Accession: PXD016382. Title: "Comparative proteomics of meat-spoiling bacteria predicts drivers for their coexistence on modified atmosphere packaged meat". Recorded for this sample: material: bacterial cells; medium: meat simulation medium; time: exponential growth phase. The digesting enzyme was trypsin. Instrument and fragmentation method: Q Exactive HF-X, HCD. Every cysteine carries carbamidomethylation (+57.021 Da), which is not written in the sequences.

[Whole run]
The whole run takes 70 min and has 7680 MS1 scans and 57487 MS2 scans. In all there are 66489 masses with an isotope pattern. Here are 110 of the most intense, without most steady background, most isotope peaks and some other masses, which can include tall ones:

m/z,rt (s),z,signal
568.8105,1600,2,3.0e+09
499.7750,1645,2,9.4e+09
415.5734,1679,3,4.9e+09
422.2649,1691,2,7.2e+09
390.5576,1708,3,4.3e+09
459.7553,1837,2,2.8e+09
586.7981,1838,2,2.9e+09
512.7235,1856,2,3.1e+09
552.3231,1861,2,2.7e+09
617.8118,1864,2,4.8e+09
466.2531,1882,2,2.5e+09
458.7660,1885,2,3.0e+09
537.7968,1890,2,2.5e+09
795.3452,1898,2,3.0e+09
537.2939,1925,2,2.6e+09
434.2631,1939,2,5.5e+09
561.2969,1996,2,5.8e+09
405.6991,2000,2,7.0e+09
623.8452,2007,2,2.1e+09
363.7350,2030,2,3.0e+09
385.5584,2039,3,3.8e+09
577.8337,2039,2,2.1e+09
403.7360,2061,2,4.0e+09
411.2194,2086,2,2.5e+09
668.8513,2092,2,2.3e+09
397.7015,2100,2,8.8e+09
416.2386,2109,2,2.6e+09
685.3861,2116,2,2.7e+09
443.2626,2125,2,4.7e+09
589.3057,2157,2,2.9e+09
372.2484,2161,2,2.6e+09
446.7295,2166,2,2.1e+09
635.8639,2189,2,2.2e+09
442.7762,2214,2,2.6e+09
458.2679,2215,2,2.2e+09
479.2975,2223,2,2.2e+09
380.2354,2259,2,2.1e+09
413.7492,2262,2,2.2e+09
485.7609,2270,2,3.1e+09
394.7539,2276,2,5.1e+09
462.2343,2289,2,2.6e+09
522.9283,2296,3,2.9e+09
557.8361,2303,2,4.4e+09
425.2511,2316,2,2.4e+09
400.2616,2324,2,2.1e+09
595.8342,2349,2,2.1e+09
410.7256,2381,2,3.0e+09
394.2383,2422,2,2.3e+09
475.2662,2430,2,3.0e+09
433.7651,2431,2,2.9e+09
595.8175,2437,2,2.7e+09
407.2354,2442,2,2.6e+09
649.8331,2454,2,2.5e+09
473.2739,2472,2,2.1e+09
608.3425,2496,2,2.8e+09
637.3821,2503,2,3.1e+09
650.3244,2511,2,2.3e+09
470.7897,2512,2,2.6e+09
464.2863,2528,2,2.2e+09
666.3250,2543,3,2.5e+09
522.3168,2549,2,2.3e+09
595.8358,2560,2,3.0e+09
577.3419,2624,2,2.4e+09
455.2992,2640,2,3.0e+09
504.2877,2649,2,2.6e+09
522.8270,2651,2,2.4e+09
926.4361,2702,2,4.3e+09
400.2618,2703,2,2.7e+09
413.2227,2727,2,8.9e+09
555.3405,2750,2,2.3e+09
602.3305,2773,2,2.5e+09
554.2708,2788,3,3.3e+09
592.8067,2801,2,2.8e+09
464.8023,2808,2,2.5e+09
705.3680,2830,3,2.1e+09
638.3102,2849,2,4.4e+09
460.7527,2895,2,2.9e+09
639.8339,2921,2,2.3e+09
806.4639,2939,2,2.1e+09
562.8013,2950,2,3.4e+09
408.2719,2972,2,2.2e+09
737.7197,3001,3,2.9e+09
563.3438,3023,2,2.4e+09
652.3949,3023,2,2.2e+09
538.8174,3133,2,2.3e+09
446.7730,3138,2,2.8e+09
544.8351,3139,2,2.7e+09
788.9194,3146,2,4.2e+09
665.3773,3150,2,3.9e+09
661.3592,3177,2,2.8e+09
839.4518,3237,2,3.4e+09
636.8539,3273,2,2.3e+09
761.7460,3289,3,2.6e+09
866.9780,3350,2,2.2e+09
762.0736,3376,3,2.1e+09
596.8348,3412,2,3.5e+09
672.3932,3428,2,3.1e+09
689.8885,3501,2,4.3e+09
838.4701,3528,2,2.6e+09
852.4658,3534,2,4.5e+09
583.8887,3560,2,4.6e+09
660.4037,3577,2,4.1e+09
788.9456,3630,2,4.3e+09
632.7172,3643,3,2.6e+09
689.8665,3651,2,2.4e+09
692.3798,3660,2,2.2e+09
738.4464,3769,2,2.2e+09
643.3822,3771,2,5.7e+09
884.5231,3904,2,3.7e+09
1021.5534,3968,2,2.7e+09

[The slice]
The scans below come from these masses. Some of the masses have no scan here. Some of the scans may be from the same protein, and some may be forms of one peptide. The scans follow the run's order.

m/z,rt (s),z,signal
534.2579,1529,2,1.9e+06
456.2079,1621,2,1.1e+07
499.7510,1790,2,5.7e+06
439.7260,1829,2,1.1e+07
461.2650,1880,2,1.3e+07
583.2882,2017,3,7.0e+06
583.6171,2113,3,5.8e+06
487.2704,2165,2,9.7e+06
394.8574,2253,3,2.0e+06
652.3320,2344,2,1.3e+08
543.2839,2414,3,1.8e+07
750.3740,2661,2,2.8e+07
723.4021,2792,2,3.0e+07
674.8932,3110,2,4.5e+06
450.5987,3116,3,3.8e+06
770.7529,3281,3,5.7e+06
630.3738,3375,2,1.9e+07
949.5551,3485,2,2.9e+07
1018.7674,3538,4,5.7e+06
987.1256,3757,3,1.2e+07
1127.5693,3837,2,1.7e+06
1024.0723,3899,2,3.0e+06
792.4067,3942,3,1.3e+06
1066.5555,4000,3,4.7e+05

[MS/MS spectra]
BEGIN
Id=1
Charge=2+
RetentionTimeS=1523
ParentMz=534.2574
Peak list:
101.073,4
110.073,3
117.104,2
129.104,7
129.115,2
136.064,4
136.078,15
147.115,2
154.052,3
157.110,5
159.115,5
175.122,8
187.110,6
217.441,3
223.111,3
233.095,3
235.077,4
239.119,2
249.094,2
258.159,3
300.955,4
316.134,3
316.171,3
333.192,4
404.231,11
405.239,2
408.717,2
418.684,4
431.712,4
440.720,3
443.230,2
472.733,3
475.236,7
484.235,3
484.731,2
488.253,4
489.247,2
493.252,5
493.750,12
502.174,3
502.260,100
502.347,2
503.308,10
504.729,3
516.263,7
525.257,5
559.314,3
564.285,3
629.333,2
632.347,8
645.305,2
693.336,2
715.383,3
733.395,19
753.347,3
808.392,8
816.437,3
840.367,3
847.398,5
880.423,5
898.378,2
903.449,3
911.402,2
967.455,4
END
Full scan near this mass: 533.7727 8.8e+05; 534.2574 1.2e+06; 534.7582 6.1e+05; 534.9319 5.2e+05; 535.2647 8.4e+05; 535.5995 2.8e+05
Peptide: RPFDETM(+15.99)R
Confidence: good
Assignments:
m/z 175.122: y1
m/z 911.402: y7
m/z 516.263: b4
m/z 645.305: b5
m/z 847.398: y7-CH4SO
m/z 129.115: a1

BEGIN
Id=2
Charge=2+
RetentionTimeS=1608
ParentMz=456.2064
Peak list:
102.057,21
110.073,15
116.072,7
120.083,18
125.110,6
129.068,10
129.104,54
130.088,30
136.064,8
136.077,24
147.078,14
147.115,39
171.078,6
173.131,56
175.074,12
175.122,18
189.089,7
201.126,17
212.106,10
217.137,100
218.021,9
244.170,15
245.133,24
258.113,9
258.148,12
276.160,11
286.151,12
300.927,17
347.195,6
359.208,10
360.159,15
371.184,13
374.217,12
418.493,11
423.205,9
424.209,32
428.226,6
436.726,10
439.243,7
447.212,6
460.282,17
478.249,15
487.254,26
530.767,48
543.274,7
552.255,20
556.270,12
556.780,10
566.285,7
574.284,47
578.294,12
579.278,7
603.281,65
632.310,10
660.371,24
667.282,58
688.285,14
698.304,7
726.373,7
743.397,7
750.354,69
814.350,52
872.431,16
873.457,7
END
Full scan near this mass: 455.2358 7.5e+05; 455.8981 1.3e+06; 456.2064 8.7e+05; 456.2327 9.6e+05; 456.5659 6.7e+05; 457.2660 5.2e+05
Peptide: PFDETM(+15.99)R
Confidence: firm
Assignments:
m/z 175.122: y1
m/z 423.205: y3
m/z 552.255: y4
m/z 667.282: y5
m/z 814.350: y6
m/z 245.133: b2
m/z 360.159: b3
m/z 359.208: y3-CH4SO
m/z 603.281: y5-CH4SO
m/z 750.354: y6-CH4SO
m/z 217.137: a2
m/z 424.209: precursor-CH4SO(2+)
m/z 102.057: immonium E
m/z 120.083: immonium F

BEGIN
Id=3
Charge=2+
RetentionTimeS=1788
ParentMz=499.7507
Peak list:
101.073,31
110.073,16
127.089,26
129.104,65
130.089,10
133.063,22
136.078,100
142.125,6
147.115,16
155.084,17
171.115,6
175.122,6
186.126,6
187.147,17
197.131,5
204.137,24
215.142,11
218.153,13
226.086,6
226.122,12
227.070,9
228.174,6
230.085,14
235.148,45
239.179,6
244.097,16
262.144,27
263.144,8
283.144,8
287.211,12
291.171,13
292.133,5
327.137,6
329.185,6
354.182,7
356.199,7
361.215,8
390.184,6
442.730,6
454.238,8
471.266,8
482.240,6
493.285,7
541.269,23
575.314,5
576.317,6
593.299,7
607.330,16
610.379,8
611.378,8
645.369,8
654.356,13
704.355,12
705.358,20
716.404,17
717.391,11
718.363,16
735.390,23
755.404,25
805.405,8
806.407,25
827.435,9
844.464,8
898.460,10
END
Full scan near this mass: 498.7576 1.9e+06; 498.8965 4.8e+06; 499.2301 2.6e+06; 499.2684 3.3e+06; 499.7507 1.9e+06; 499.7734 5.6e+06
Peptide: DQTLSYSGK
Confidence: firm
Assignments:
m/z 147.115: y1
m/z 204.137: y2
m/z 291.171: y3
m/z 454.238: y4
m/z 541.269: y5
m/z 654.356: y6
m/z 755.404: y7
m/z 244.097: b2
m/z 129.104: y1-H2O
m/z 130.089: y1-NH3
m/z 186.126: y2-H2O
m/z 226.086: b2-H2O
m/z 227.070: b2-NH3
m/z 327.137: b3-H2O
m/z 101.073: immonium Q
m/z 136.078: immonium Y
Likely also present: VYQNFQAK/2 at m/z 499.27, with y2 218.153, b2 263.144, y4 493.285, y5 607.330, y6 735.390, y7 898.460

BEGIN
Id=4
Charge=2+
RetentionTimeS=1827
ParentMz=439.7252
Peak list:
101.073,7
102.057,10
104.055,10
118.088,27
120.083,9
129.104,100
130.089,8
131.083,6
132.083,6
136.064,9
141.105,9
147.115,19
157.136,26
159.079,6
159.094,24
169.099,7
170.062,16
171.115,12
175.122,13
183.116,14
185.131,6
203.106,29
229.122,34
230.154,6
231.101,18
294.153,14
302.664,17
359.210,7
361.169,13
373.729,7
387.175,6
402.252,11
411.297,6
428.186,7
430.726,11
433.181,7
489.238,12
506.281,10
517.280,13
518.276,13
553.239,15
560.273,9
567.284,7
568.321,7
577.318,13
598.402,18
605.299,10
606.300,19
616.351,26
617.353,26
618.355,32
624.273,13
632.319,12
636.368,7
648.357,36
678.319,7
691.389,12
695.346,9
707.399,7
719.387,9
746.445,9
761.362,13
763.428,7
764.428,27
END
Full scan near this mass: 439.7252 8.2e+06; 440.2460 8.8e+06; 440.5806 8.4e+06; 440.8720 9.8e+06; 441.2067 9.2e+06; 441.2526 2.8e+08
Peptide: TEAAFSPR
Confidence: good
Assignments:
m/z 175.122: y1
m/z 359.210: y3
m/z 506.281: y4
m/z 577.318: y5
m/z 648.357: y6
m/z 231.101: b2
m/z 203.106: a2
m/z 430.726: precursor-H2O(2+)
m/z 102.057: immonium E
m/z 120.083: immonium F

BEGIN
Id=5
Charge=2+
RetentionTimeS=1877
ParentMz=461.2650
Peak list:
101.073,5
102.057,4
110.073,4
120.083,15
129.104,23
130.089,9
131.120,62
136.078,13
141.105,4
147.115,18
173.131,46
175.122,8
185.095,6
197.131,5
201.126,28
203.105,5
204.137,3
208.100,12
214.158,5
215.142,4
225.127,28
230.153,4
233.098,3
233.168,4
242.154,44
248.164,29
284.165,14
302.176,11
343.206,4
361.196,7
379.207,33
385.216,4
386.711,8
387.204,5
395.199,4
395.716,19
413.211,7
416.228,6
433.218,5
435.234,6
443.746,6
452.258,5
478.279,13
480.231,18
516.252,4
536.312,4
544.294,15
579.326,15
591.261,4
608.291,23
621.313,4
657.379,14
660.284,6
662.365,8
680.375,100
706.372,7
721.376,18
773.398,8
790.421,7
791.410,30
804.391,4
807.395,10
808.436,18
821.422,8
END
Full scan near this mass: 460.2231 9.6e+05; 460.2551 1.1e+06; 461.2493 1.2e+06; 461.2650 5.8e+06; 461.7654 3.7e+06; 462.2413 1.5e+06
Peptide: LQTTVMTK
Confidence: firm
Assignments:
m/z 147.115: y1
m/z 248.164: y2
m/z 379.207: y3
m/z 478.279: y4
m/z 579.326: y5
m/z 680.375: y6
m/z 808.436: y7
m/z 242.154: b2
m/z 343.206: b3
m/z 129.104: y1-H2O
m/z 130.089: y1-NH3
m/z 230.153: y2-H2O
m/z 361.196: y3-H2O
m/z 662.365: y6-H2O
m/z 790.421: y7-H2O
m/z 791.410: y7-NH3
m/z 395.716: y7-H2O(2+)
m/z 225.127: b2-NH3
m/z 214.158: a2
m/z 452.258: precursor-H2O(2+)
m/z 173.131: int TV-CO
m/z 185.095: int TT-H2O
m/z 201.126: int TV
m/z 203.105: int TT
m/z 233.098: int MT
m/z 284.165: int TTV-H2O
m/z 302.176: int TTV
m/z 433.218: int TTVM
m/z 101.073: immonium Q

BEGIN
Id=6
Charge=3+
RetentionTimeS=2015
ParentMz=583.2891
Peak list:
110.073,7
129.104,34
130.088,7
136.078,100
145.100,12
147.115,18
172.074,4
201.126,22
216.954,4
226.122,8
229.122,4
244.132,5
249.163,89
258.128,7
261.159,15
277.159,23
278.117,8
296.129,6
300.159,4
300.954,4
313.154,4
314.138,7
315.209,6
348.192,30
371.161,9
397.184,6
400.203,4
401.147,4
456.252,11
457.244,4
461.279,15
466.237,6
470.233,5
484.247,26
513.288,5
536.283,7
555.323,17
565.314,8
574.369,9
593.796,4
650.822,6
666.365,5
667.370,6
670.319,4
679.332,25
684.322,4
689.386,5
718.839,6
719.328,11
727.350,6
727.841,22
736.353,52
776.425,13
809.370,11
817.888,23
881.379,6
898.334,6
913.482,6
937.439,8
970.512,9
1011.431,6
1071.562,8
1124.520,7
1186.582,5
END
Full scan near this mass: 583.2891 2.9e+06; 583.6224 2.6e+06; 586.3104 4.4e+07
Peptide: IYNGNDTGHSDILSNK
Confidence: firm
Assignments:
m/z 147.115: y1
m/z 261.159: y2
m/z 348.192: y3
m/z 461.279: y4
m/z 574.369: y5
m/z 689.386: y6
m/z 776.425: y7
m/z 913.482: y8
m/z 457.244: y8(2+)
m/z 970.512: y9
m/z 1071.562: y10
m/z 536.283: y10(2+)
m/z 1186.582: y11
m/z 593.796: y11(2+)
m/z 650.822: y12(2+)
m/z 679.332: y13(2+)
m/z 736.353: y14(2+)
m/z 817.888: y15(2+)
m/z 277.159: b2
m/z 129.104: y1-H2O
m/z 130.088: y1-NH3
m/z 244.132: y2-NH3
m/z 670.319: y13-H2O(2+)
m/z 727.350: y14-H2O(2+)
m/z 727.841: y14-NH3(2+)
m/z 809.370: y15-NH3(2+)
m/z 249.163: a2
m/z 172.074: int NG
m/z 201.126: int LS
m/z 229.122: int DI
m/z 278.117: int YN
m/z 401.147: int NGND
m/z 110.073: immonium H
m/z 136.078: immonium Y

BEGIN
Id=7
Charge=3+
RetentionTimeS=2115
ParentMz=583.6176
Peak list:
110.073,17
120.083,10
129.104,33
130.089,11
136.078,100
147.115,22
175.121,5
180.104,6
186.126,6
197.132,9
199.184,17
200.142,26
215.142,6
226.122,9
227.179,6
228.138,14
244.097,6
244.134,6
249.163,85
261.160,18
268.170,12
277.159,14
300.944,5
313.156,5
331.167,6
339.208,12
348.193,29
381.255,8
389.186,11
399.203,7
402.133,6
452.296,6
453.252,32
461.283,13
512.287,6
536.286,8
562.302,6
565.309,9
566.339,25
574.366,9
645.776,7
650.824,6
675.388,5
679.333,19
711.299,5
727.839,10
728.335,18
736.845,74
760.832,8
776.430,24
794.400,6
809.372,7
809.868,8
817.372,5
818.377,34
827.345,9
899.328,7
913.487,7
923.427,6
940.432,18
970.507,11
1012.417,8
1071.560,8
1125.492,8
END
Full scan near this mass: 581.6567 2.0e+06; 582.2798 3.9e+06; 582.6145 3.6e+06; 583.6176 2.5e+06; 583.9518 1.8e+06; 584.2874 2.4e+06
Against scan 6, this peptide measures about 0.99 Da heavier. The peaks in common include scan 6's y5, y7, y8, y9, y10, y10(2+), y12(2+) and y13(2+). Shifted by that mass, divided by the ion's charge: that scan's y14(2+) to 736.845, y15(2+) to 818.377.
Peptide: IYN(+0.98)GNDTGHSDILSNK
Confidence: firm
Assignments:
m/z 147.115: y1
m/z 261.160: y2
m/z 348.193: y3
m/z 461.283: y4
m/z 574.366: y5
m/z 776.430: y7
m/z 913.487: y8
m/z 970.507: y9
m/z 1071.560: y10
m/z 536.286: y10(2+)
m/z 650.824: y12(2+)
m/z 679.333: y13(2+)
m/z 736.845: y14(2+)
m/z 818.377: y15(2+)
m/z 277.159: b2
m/z 129.104: y1-H2O
m/z 130.089: y1-NH3
m/z 244.134: y2-NH3
m/z 331.167: y3-NH3
m/z 727.839: y14-H2O(2+)
m/z 728.335: y14-NH3(2+)
m/z 809.372: y15-H2O(2+)
m/z 809.868: y15-NH3(2+)
m/z 249.163: a2
m/z 199.184: int IL-CO
m/z 227.179: int IL
m/z 402.133: int N(+0.98)GND
m/z 110.073: immonium H
m/z 136.078: immonium Y

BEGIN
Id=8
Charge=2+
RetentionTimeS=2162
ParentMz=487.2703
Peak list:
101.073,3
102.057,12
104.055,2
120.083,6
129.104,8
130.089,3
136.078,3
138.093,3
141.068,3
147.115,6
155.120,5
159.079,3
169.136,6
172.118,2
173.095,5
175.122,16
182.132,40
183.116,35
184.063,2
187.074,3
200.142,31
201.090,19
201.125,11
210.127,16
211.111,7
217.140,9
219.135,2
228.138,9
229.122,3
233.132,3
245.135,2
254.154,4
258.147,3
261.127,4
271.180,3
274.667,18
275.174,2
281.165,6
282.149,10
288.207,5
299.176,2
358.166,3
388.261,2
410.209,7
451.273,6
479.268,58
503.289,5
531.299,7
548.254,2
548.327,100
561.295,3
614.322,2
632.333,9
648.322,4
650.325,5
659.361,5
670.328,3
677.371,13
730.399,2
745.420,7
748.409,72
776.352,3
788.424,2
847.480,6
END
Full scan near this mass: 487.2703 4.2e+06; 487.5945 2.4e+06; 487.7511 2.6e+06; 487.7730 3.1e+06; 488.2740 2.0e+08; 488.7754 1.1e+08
Peptide: EVIEDLQK
Confidence: good
Assignments:
m/z 147.115: y1
m/z 275.174: y2
m/z 388.261: y3
m/z 503.289: y4
m/z 632.333: y5
m/z 745.420: y6
m/z 229.122: b2
m/z 129.104: y1-H2O
m/z 130.089: y1-NH3
m/z 258.147: y2-NH3
m/z 614.322: y5-H2O
m/z 211.111: b2-H2O
m/z 102.057: a1
m/z 201.125: a2
m/z 101.073: immonium Q

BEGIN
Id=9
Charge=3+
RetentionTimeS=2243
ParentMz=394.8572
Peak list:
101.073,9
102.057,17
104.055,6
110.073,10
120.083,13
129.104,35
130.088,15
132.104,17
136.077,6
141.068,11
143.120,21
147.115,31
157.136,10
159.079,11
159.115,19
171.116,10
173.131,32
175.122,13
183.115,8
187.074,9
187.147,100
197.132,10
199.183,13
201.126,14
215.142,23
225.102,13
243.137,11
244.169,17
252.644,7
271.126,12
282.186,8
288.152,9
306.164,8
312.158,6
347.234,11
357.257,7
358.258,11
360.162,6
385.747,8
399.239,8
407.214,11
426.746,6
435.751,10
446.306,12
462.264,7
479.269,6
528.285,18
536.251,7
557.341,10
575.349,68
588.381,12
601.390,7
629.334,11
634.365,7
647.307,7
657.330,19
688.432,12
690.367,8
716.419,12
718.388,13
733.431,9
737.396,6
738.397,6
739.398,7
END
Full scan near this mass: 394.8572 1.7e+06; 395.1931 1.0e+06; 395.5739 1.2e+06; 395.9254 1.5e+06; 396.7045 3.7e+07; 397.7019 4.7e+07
Peptide: MRPFDETMR
Confidence: good
Assignments:
m/z 175.122: y1
m/z 306.164: y2
m/z 407.214: y3
m/z 536.251: y4
m/z 288.152: b2
m/z 647.307: b5
m/z 271.126: b2-NH3
m/z 102.057: immonium E
m/z 104.055: immonium M
m/z 120.083: immonium F
Likely also present: TLEVTVK/2 at m/z 395.24, with y1 147.115, b2 215.142, y3 347.234, y4 446.306, y5 575.349, y6 688.432

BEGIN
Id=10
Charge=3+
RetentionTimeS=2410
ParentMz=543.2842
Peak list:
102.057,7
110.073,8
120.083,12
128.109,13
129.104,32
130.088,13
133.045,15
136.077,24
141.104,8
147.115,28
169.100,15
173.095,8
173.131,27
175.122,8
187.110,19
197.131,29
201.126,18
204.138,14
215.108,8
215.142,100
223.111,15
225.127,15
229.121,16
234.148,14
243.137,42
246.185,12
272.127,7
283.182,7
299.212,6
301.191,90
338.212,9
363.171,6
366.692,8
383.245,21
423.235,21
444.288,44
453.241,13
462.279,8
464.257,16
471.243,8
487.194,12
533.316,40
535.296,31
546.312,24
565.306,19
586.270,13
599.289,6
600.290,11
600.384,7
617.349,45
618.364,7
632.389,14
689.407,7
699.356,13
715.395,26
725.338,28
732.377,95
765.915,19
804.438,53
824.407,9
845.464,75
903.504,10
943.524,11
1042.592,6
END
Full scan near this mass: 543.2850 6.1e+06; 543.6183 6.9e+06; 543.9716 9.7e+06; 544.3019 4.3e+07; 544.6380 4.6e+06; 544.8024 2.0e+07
Peptide: KGIYAVGDVCTYPGK
Confidence: firm
Assignments:
m/z 147.115: y1
m/z 204.138: y2
m/z 301.191: y3
m/z 464.257: y4
m/z 565.306: y5
m/z 725.338: y6
m/z 363.171: y6(2+)
m/z 824.407: y7
m/z 299.212: b3
m/z 462.279: b4
m/z 533.316: b5
m/z 632.389: b6
m/z 689.407: b7
m/z 804.438: b8
m/z 903.504: b9
m/z 129.104: y1-H2O
m/z 130.088: y1-NH3
m/z 187.110: y2-NH3
m/z 283.182: y3-H2O
m/z 169.100: b2-NH3
m/z 141.104: b3-H2O(2+)
m/z 272.127: int VGD
m/z 133.045: immonium C(cam)
m/z 136.077: immonium Y

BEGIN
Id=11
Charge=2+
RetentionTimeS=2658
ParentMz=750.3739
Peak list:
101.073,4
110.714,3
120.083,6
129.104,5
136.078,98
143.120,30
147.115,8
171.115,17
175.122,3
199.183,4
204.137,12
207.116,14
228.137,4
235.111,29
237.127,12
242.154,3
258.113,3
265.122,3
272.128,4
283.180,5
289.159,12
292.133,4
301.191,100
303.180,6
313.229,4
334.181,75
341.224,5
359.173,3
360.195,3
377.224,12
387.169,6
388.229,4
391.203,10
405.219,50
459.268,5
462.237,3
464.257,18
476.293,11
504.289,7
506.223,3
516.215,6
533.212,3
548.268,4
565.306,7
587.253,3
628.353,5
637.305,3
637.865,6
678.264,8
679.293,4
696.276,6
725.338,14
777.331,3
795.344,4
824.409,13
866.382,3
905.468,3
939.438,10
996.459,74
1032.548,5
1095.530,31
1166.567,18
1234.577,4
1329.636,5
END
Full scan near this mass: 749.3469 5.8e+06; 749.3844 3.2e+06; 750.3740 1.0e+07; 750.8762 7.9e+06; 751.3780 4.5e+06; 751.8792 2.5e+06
Compared with scan 10, the neutral mass is about 128.10 Da lighter. Shared peaks include that scan's y1, y2, y3, y4, y5, y6 and y7. Shifted by that mass: scan 10's b3 to 171.115 (b2 here), b4 to 334.181 (b3 here), b5 to 405.219 (b4 here), b6 to 504.289 (b5 here).
Peptide: GIYAVGDVCTYPGK
Confidence: firm
Assignments:
m/z 147.115: y1
m/z 204.137: y2
m/z 301.191: y3
m/z 464.257: y4
m/z 565.306: y5
m/z 725.338: y6
m/z 824.409: y7
m/z 939.438: y8
m/z 996.459: y9
m/z 1095.530: y10
m/z 548.268: y10(2+)
m/z 1166.567: y11
m/z 1329.636: y12
m/z 171.115: b2
m/z 334.181: b3
m/z 405.219: b4
m/z 504.289: b5
m/z 129.104: y1-H2O
m/z 283.180: y3-H2O
m/z 143.120: a2
m/z 377.224: a4
m/z 476.293: a5
m/z 207.116: int YA-CO
m/z 228.137: int AVG
m/z 235.111: int YA
m/z 237.127: int TY-CO
m/z 265.122: int TY
m/z 272.128: int VGD
m/z 391.203: int YAVG
m/z 136.078: immonium Y

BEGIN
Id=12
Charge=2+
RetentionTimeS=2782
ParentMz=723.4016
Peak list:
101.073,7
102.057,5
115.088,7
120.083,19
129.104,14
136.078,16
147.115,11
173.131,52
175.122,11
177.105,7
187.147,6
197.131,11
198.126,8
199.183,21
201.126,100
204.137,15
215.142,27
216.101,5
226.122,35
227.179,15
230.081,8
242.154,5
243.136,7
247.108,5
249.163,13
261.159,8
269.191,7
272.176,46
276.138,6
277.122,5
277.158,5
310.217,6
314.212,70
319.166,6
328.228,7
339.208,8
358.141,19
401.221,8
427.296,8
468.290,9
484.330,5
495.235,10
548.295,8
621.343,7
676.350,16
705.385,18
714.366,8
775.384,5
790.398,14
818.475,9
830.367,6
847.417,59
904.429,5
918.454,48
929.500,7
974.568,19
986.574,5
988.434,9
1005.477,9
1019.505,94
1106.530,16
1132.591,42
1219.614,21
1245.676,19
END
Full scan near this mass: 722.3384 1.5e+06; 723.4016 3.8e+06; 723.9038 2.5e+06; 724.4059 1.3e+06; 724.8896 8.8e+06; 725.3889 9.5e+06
Peptide: TVIITAGNGAFEPR
Confidence: firm
Assignments:
m/z 175.122: y1
m/z 272.176: y2
m/z 401.221: y3
m/z 548.295: y4
m/z 676.350: y6
m/z 790.398: y7
m/z 847.417: y8
m/z 918.454: y9
m/z 1019.505: y10
m/z 1132.591: y11
m/z 1245.676: y12
m/z 201.126: b2
m/z 314.212: b3
m/z 427.296: b4
m/z 173.131: a2
m/z 187.147: int IT-CO
m/z 197.131: int IT-H2O
m/z 199.183: int II-CO
m/z 215.142: int IT
m/z 227.179: int II
m/z 276.138: int GAF
m/z 277.122: int FE
m/z 310.217: int IIT-H2O
m/z 328.228: int IIT
m/z 102.057: immonium E
m/z 120.083: immonium F

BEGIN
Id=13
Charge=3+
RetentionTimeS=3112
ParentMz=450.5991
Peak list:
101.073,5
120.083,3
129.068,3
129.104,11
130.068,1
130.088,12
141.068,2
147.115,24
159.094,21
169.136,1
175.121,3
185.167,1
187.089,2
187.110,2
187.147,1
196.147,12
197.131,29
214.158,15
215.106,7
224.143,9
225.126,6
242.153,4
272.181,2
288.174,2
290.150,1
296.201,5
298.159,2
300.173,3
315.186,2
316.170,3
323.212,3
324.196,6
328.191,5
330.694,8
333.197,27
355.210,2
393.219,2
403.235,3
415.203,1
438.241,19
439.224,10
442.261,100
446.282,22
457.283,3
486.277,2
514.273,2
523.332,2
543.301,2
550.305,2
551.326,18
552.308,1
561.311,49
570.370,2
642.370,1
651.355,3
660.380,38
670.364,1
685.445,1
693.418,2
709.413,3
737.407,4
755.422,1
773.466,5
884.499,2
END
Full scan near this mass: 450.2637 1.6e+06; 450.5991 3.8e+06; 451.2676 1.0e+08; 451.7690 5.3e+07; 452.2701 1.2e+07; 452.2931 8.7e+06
Peptide: no reliable match

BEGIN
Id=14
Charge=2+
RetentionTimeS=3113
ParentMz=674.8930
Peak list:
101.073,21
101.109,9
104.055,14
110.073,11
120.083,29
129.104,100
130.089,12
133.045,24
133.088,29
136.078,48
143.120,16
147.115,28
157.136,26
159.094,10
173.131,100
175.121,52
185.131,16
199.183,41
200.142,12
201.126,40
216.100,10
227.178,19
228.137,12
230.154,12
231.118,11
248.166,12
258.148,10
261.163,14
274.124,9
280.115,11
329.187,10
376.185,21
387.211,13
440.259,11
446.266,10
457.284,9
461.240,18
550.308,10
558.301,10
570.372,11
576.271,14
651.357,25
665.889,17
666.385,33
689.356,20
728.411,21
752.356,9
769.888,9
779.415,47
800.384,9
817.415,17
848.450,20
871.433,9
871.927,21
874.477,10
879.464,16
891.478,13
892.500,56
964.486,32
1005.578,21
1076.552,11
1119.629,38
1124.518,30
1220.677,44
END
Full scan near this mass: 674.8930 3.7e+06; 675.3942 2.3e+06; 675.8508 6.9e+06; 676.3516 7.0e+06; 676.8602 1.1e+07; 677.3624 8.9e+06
Peptide: KTNLLQTFIDR
Confidence: firm
Assignments:
m/z 175.121: y1
m/z 550.308: y4
m/z 651.357: y5
m/z 779.415: y6
m/z 892.500: y7
m/z 1005.578: y8
m/z 1119.629: y9
m/z 1220.677: y10
m/z 230.154: b2
m/z 457.284: b4
m/z 570.372: b5
m/z 874.477: y7-H2O
m/z 440.259: b4-NH3
m/z 101.109: a1
m/z 665.889: precursor-H2O(2+)
m/z 666.385: precursor-NH3(2+)
m/z 329.187: int TNL
m/z 101.073: immonium Q
m/z 120.083: immonium F
Likely also present: LLCFQLDAGEGK/2 at m/z 675.85, with y1 147.115, b2 227.178, b3 387.211, y5 461.240, y6 576.271, y7 689.356, y8 817.415, y9 964.486, y10 1124.518

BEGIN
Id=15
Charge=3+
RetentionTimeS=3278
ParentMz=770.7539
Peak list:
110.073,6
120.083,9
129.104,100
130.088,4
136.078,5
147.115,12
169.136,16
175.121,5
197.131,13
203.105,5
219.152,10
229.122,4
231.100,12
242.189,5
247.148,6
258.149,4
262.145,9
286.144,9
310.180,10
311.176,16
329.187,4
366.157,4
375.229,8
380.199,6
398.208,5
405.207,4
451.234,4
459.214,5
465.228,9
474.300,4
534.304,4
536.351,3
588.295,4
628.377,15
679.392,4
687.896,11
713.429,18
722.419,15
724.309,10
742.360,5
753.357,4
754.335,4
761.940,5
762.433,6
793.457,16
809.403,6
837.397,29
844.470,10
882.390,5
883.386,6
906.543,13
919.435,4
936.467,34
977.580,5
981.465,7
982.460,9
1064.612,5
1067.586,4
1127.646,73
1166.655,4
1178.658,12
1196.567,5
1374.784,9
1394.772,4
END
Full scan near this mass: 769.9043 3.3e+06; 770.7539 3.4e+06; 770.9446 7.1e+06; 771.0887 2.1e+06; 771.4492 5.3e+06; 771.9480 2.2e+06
Peptide: NNHVSDGIVPVNSALAGELIYK
Confidence: firm
Assignments:
m/z 147.115: y1
m/z 310.180: y2
m/z 536.351: y4
m/z 722.419: y6
m/z 793.457: y7
m/z 906.543: y8
m/z 977.580: y9
m/z 1064.612: y10
m/z 1178.658: y11
m/z 1374.784: y13
m/z 687.896: y13(2+)
m/z 366.157: b3
m/z 465.228: b4
m/z 724.309: b7
m/z 837.397: b8
m/z 936.467: b9
m/z 129.104: y1-H2O
m/z 130.088: y1-NH3
m/z 919.435: b9-NH3
m/z 809.403: a8
m/z 311.176: int PVN
m/z 398.208: int PVNS
m/z 110.073: immonium H
m/z 136.078: immonium Y
Likely also present: DGLKPSVLQEVLDK/2 at m/z 770.94, with y2 262.145, b3 286.144, y3 375.229, y4 474.300, b10 1067.586, y10 1127.646, b11 1166.655, b13 1394.772

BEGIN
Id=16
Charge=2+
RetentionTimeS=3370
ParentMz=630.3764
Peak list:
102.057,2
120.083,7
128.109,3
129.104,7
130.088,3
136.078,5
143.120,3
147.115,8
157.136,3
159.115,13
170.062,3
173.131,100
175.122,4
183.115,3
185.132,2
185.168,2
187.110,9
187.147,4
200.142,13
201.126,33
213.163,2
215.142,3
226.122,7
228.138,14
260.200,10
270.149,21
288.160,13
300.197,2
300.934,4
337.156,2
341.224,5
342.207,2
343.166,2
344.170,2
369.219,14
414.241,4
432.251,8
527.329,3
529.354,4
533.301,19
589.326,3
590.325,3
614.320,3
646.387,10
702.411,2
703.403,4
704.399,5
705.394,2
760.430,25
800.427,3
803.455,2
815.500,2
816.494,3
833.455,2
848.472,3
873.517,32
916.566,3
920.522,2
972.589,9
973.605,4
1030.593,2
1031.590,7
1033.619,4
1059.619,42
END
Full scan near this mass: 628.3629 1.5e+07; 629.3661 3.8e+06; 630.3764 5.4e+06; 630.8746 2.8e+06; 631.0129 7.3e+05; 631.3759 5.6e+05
Peptide: SISVLNITGDLK
Confidence: firm
Assignments:
m/z 147.115: y1
m/z 260.200: y2
m/z 432.251: y4
m/z 533.301: y5
m/z 646.387: y6
m/z 760.430: y7
m/z 873.517: y8
m/z 972.589: y9
m/z 1059.619: y10
m/z 201.126: b2
m/z 288.160: b3
m/z 129.104: y1-H2O
m/z 130.088: y1-NH3
m/z 414.241: y4-H2O
m/z 183.115: b2-H2O
m/z 270.149: b3-H2O
m/z 369.219: b4-H2O
m/z 173.131: a2
m/z 159.115: int SV-CO
m/z 185.168: int VL-CO
m/z 187.110: int SV
m/z 187.147: int IT-CO
m/z 200.142: int LN-CO
m/z 213.163: int VL
m/z 215.142: int IT
m/z 228.138: int LN
m/z 300.197: int ISV
m/z 341.224: int LNI

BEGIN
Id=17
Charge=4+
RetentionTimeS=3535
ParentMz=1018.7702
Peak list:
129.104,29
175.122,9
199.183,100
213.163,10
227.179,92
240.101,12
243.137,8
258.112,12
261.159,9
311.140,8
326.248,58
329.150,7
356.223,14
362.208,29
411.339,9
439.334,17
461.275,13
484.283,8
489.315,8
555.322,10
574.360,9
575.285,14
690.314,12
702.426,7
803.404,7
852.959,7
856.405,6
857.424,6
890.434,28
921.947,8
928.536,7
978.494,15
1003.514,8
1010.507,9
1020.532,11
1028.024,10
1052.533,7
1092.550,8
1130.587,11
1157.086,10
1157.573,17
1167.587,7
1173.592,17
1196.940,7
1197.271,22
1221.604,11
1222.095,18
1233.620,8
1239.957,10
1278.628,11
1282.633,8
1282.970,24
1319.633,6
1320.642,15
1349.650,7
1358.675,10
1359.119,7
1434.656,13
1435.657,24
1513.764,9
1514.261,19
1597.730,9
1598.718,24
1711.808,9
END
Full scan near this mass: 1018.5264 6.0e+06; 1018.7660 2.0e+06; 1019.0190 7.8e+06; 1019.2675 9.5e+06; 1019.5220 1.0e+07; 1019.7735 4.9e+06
Peptide: LIEQAESFKPTICLEEEVLELNHTDDGCVQLVTNK
Confidence: good
Assignments:
m/z 261.159: y2
m/z 362.208: y3
m/z 461.275: y4
m/z 574.360: y5
m/z 702.426: y6
m/z 1349.650: y12
m/z 857.424: y15(2+)
m/z 921.947: y16(2+)
m/z 978.494: y17(2+)
m/z 1028.024: y18(2+)
m/z 1092.550: y19(2+)
m/z 1221.604: y21(2+)
m/z 1513.764: y26(2+)
m/z 1196.940: y31(3+)
m/z 1282.633: y33(3+)
m/z 227.179: b2
m/z 356.223: b3
m/z 484.283: b4
m/z 555.322: b5
m/z 129.104: y1-H2O
m/z 199.183: a2
m/z 311.140: int EQA-H2O
m/z 329.150: int EQA
m/z 1197.271: y31(3+) isotope
m/z 1282.970: y33(3+) isotope
m/z 1514.261: y26(2+) isotope
Likely also present: LIVLYDSNDISLDGDLDR/2 at m/z 1018.53, with y1 175.122, b3 326.248, b4 439.334, y5 575.285, y6 690.314, y7 803.404, y8 890.434, y9 1003.514, y12 1319.633, y13 1434.656

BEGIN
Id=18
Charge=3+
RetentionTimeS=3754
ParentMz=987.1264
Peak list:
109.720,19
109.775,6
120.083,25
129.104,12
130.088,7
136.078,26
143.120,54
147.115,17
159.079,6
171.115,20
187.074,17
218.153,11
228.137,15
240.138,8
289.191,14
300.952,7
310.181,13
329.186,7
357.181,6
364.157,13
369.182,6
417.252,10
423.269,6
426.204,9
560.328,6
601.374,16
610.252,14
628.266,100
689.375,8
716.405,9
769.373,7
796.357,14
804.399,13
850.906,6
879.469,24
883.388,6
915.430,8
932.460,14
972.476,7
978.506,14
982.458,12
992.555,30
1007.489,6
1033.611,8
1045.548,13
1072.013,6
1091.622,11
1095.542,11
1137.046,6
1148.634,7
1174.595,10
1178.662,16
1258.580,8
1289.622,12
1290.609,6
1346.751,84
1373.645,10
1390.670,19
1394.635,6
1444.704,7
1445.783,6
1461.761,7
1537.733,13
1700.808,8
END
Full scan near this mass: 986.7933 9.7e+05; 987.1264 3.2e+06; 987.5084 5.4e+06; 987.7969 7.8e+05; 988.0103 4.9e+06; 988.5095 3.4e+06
Peptide: GIGENDTEEALEYFTDELQDEHLYK at M+1
Confidence: firm
Assignments:
m/z 147.115: y1
m/z 310.181: y2
m/z 423.269: y3
m/z 560.328: y4
m/z 689.375: y5
m/z 804.399: y6
m/z 932.460: y7
m/z 1045.548: y8
m/z 1174.595: y9
m/z 1289.622: y10
m/z 1390.670: y11
m/z 1537.733: y12
m/z 769.373: y12(2+)
m/z 1700.808: y13
m/z 850.906: y13(2+)
m/z 915.430: y14(2+)
m/z 1007.489: y16(2+)
m/z 1072.013: y17(2+)
m/z 1394.635: y23(2+)
m/z 171.115: b2
m/z 228.137: b3
m/z 357.181: b4
m/z 129.104: y1-H2O
m/z 130.088: y1-NH3
m/z 1373.645: y11-NH3
m/z 143.120: a2
m/z 329.186: a4
m/z 364.157: int FTD
m/z 120.083: immonium F
m/z 136.078: immonium Y

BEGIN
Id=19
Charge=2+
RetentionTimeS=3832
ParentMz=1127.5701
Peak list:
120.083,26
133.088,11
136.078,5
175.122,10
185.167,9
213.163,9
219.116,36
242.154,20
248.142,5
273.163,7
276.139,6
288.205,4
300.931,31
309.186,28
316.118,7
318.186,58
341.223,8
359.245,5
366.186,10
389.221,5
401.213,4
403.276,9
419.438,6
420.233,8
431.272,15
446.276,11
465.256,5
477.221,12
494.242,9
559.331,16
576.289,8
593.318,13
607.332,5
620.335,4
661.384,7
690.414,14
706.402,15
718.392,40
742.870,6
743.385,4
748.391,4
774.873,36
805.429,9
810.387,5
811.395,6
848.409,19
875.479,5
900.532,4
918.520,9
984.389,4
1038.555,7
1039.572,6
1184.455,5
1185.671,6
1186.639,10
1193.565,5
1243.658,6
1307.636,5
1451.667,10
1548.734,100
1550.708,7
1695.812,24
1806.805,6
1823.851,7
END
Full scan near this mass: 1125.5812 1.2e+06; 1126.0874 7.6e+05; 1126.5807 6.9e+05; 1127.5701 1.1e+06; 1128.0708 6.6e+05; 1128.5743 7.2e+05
Peptide: FAVIQFPGSNCDIDMLSAIR
Confidence: firm
Assignments:
m/z 175.122: y1
m/z 288.205: y2
m/z 359.245: y3
m/z 446.276: y4
m/z 690.414: y6
m/z 805.429: y7
m/z 918.520: y8
m/z 1193.565: y10
m/z 1307.636: y11
m/z 1451.667: y13
m/z 1548.734: y14
m/z 774.873: y14(2+)
m/z 1695.812: y15
m/z 848.409: y15(2+)
m/z 1823.851: y16
m/z 219.116: b2
m/z 318.186: b3
m/z 431.272: b4
m/z 559.331: b5
m/z 706.402: b6
m/z 1806.805: y16-NH3
m/z 403.276: a4
m/z 185.167: int VI-CO
m/z 213.163: int VI
m/z 242.154: int IQ
m/z 248.142: int QF-CO
m/z 276.139: int QF
m/z 341.223: int VIQ
m/z 389.221: int IQF
m/z 120.083: immonium F

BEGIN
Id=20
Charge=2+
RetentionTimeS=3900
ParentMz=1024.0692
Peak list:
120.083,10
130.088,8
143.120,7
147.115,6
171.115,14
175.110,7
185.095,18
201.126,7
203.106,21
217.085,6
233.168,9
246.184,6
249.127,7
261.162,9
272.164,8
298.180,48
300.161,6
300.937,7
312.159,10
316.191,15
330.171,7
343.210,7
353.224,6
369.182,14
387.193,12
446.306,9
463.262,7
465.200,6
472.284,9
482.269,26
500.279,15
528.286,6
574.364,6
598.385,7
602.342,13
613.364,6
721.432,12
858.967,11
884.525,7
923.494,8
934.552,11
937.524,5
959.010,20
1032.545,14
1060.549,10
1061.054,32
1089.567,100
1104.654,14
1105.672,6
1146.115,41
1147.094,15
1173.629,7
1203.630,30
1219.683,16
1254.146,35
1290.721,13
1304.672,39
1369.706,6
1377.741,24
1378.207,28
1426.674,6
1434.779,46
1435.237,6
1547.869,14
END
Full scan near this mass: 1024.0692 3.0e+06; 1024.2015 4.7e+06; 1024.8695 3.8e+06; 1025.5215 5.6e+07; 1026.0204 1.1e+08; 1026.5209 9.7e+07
Peptide: AVESLLGSADGLNVFQSIVK
Confidence: firm
Assignments:
m/z 147.115: y1
m/z 246.184: y2
m/z 446.306: y4
m/z 574.364: y5
m/z 721.432: y6
m/z 934.552: y8
m/z 1104.654: y10
m/z 1219.683: y11
m/z 1290.721: y12
m/z 1434.779: y14
m/z 1547.869: y15
m/z 171.115: b2
m/z 300.161: b3
m/z 387.193: b4
m/z 500.279: b5
m/z 613.364: b6
m/z 130.088: y1-NH3
m/z 369.182: b4-H2O
m/z 482.269: b5-H2O
m/z 143.120: a2
m/z 272.164: a3
m/z 472.284: a5
m/z 312.159: int ESL-H2O
m/z 330.171: int ESL
m/z 120.083: immonium F

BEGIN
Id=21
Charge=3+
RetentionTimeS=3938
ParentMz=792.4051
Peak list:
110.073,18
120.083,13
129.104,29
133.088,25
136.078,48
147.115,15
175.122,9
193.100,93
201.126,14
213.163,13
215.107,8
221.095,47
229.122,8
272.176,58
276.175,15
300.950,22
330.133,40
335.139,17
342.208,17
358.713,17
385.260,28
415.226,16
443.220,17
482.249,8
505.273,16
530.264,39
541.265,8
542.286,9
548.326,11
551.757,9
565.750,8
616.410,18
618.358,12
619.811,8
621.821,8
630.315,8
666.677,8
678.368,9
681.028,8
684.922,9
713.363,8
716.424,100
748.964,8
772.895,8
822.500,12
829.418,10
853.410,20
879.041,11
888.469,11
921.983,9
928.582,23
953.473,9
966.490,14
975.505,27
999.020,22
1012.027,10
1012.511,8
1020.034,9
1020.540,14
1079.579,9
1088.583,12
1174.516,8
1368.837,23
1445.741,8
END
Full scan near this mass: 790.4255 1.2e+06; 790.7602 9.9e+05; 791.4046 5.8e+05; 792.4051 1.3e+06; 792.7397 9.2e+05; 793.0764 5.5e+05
Peptide: no confident match

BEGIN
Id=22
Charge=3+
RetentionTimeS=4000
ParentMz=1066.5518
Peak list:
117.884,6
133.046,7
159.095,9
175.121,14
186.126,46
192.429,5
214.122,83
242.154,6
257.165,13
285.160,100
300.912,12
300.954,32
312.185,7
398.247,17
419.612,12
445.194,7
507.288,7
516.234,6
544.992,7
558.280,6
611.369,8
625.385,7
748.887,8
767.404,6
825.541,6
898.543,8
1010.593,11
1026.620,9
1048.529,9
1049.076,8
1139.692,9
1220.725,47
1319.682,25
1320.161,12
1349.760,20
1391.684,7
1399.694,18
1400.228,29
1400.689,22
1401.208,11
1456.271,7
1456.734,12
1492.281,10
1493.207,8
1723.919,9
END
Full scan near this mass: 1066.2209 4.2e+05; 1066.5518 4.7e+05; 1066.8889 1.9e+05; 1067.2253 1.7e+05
Peptide: NVAICGGGDSAVDWALM(+15.99)LEPIAQSVSLIHR at M+2
Confidence: fair
Runners-up: NVAICGGGDSAVDW(+15.99)ALMLEPIAQSVSLIHR at M+2 (speculative)
Assignments under the best match:
m/z 175.121: y1
m/z 312.185: y2
m/z 625.385: y5
m/z 1010.593: y9
m/z 1220.725: y11
m/z 1349.760: y12
m/z 1319.682: y25(2+)
m/z 1399.694: y26(2+)
m/z 214.122: b2
m/z 285.160: b3
m/z 398.247: b4
m/z 558.280: b5
m/z 186.126: a2
m/z 257.165: a3
m/z 133.046: immonium C(cam)
m/z 159.095: immonium W

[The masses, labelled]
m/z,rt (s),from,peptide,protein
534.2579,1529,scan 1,RPFDETM(+15.99)R,yrzL
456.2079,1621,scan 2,PFDETM(+15.99)R,yrzL
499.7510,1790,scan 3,DQTLSYSGK,Alpha/beta hydrolase (A0A291KES0)
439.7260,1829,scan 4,TEAAFSPR,Alpha/beta hydrolase (A0A291KES0)
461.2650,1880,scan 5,LQTTVMTK,recX
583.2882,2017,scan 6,IYNGNDTGHSDILSNK,Alpha/beta hydrolase (A0A291KES0)
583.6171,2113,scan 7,IYN(+0.98)GNDTGHSDILSNK,Alpha/beta hydrolase (A0A291KES0)
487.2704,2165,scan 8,EVIEDLQK,recX
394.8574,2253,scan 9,MRPFDETMR,yrzL
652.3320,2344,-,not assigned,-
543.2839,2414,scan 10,KGIYAVGDVCTYPGK,Ferredoxin--NADP reductase (A0A1D2KG41)
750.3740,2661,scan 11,GIYAVGDVCTYPGK,Ferredoxin--NADP reductase (A0A1D2KG41)
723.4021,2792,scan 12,TVIITAGNGAFEPR,Ferredoxin--NADP reductase (A0A1D2KG41)
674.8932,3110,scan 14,KTNLLQTFIDR,Alpha/beta hydrolase (A0A291KES0)
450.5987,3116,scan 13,not assigned,-
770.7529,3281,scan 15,NNHVSDGIVPVNSALAGELIYK,Alpha/beta hydrolase (A0A291KES0)
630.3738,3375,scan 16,SISVLNITGDLK,Alpha/beta hydrolase (A0A291KES0)
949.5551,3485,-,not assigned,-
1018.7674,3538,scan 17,LIEQAESFKPTICLEEEVLELNHTDDGCVQLVTNK,Ferredoxin--NADP reductase (A0A1D2KG41)
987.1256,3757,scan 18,GIGENDTEEALEYFTDELQDEHLYK at M+1,recX
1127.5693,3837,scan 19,FAVIQFPGSNCDIDMLSAIR,purQ
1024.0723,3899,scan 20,AVESLLGSADGLNVFQSIVK,purQ
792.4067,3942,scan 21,not assigned,-
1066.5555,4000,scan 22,NVAICGGGDSAVDWALM(+15.99)LEPIAQSVSLIHR at M+2 (site uncertain),Ferredoxin--NADP reductase (A0A1D2KG41)

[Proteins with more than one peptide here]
- Scans 1, 2 and 9: 3 peptides of UPF0297 protein BTBSAS_110044 (yrzL, A0A2X0QDE3). These scans cover residues 2-10 of its 90 residues.
- Scans 3, 4, 6, 7, 14, 15 and 16: 6 peptides of Alpha/beta hydrolase (CNY62_03745, A0A291KES0). These scans cover residues 24-31, 76-84, 187-197, 204-237 and 247-262 of its 274 residues.
- Scans 5, 8 and 18: 3 peptides of Regulatory protein RecX (recX, A0A1D2LFK7). These scans cover residues 87-94, 147-171 and 192-199 of its 272 residues.
- Scans 10, 11, 12, 17 and 22: 5 peptides of Ferredoxin--NADP reductase (CNY62_07460, A0A1D2KG41). These scans cover residues 79-113, 120-133, 162-191 and 286-300 of its 339 residues.
- Scans 19 and 20: 2 peptides of Phosphoribosylformylglycinamidine synthase subunit PurQ (purQ, A0A1D2K011). These scans cover residues 3-22 and 199-218 of its 226 residues.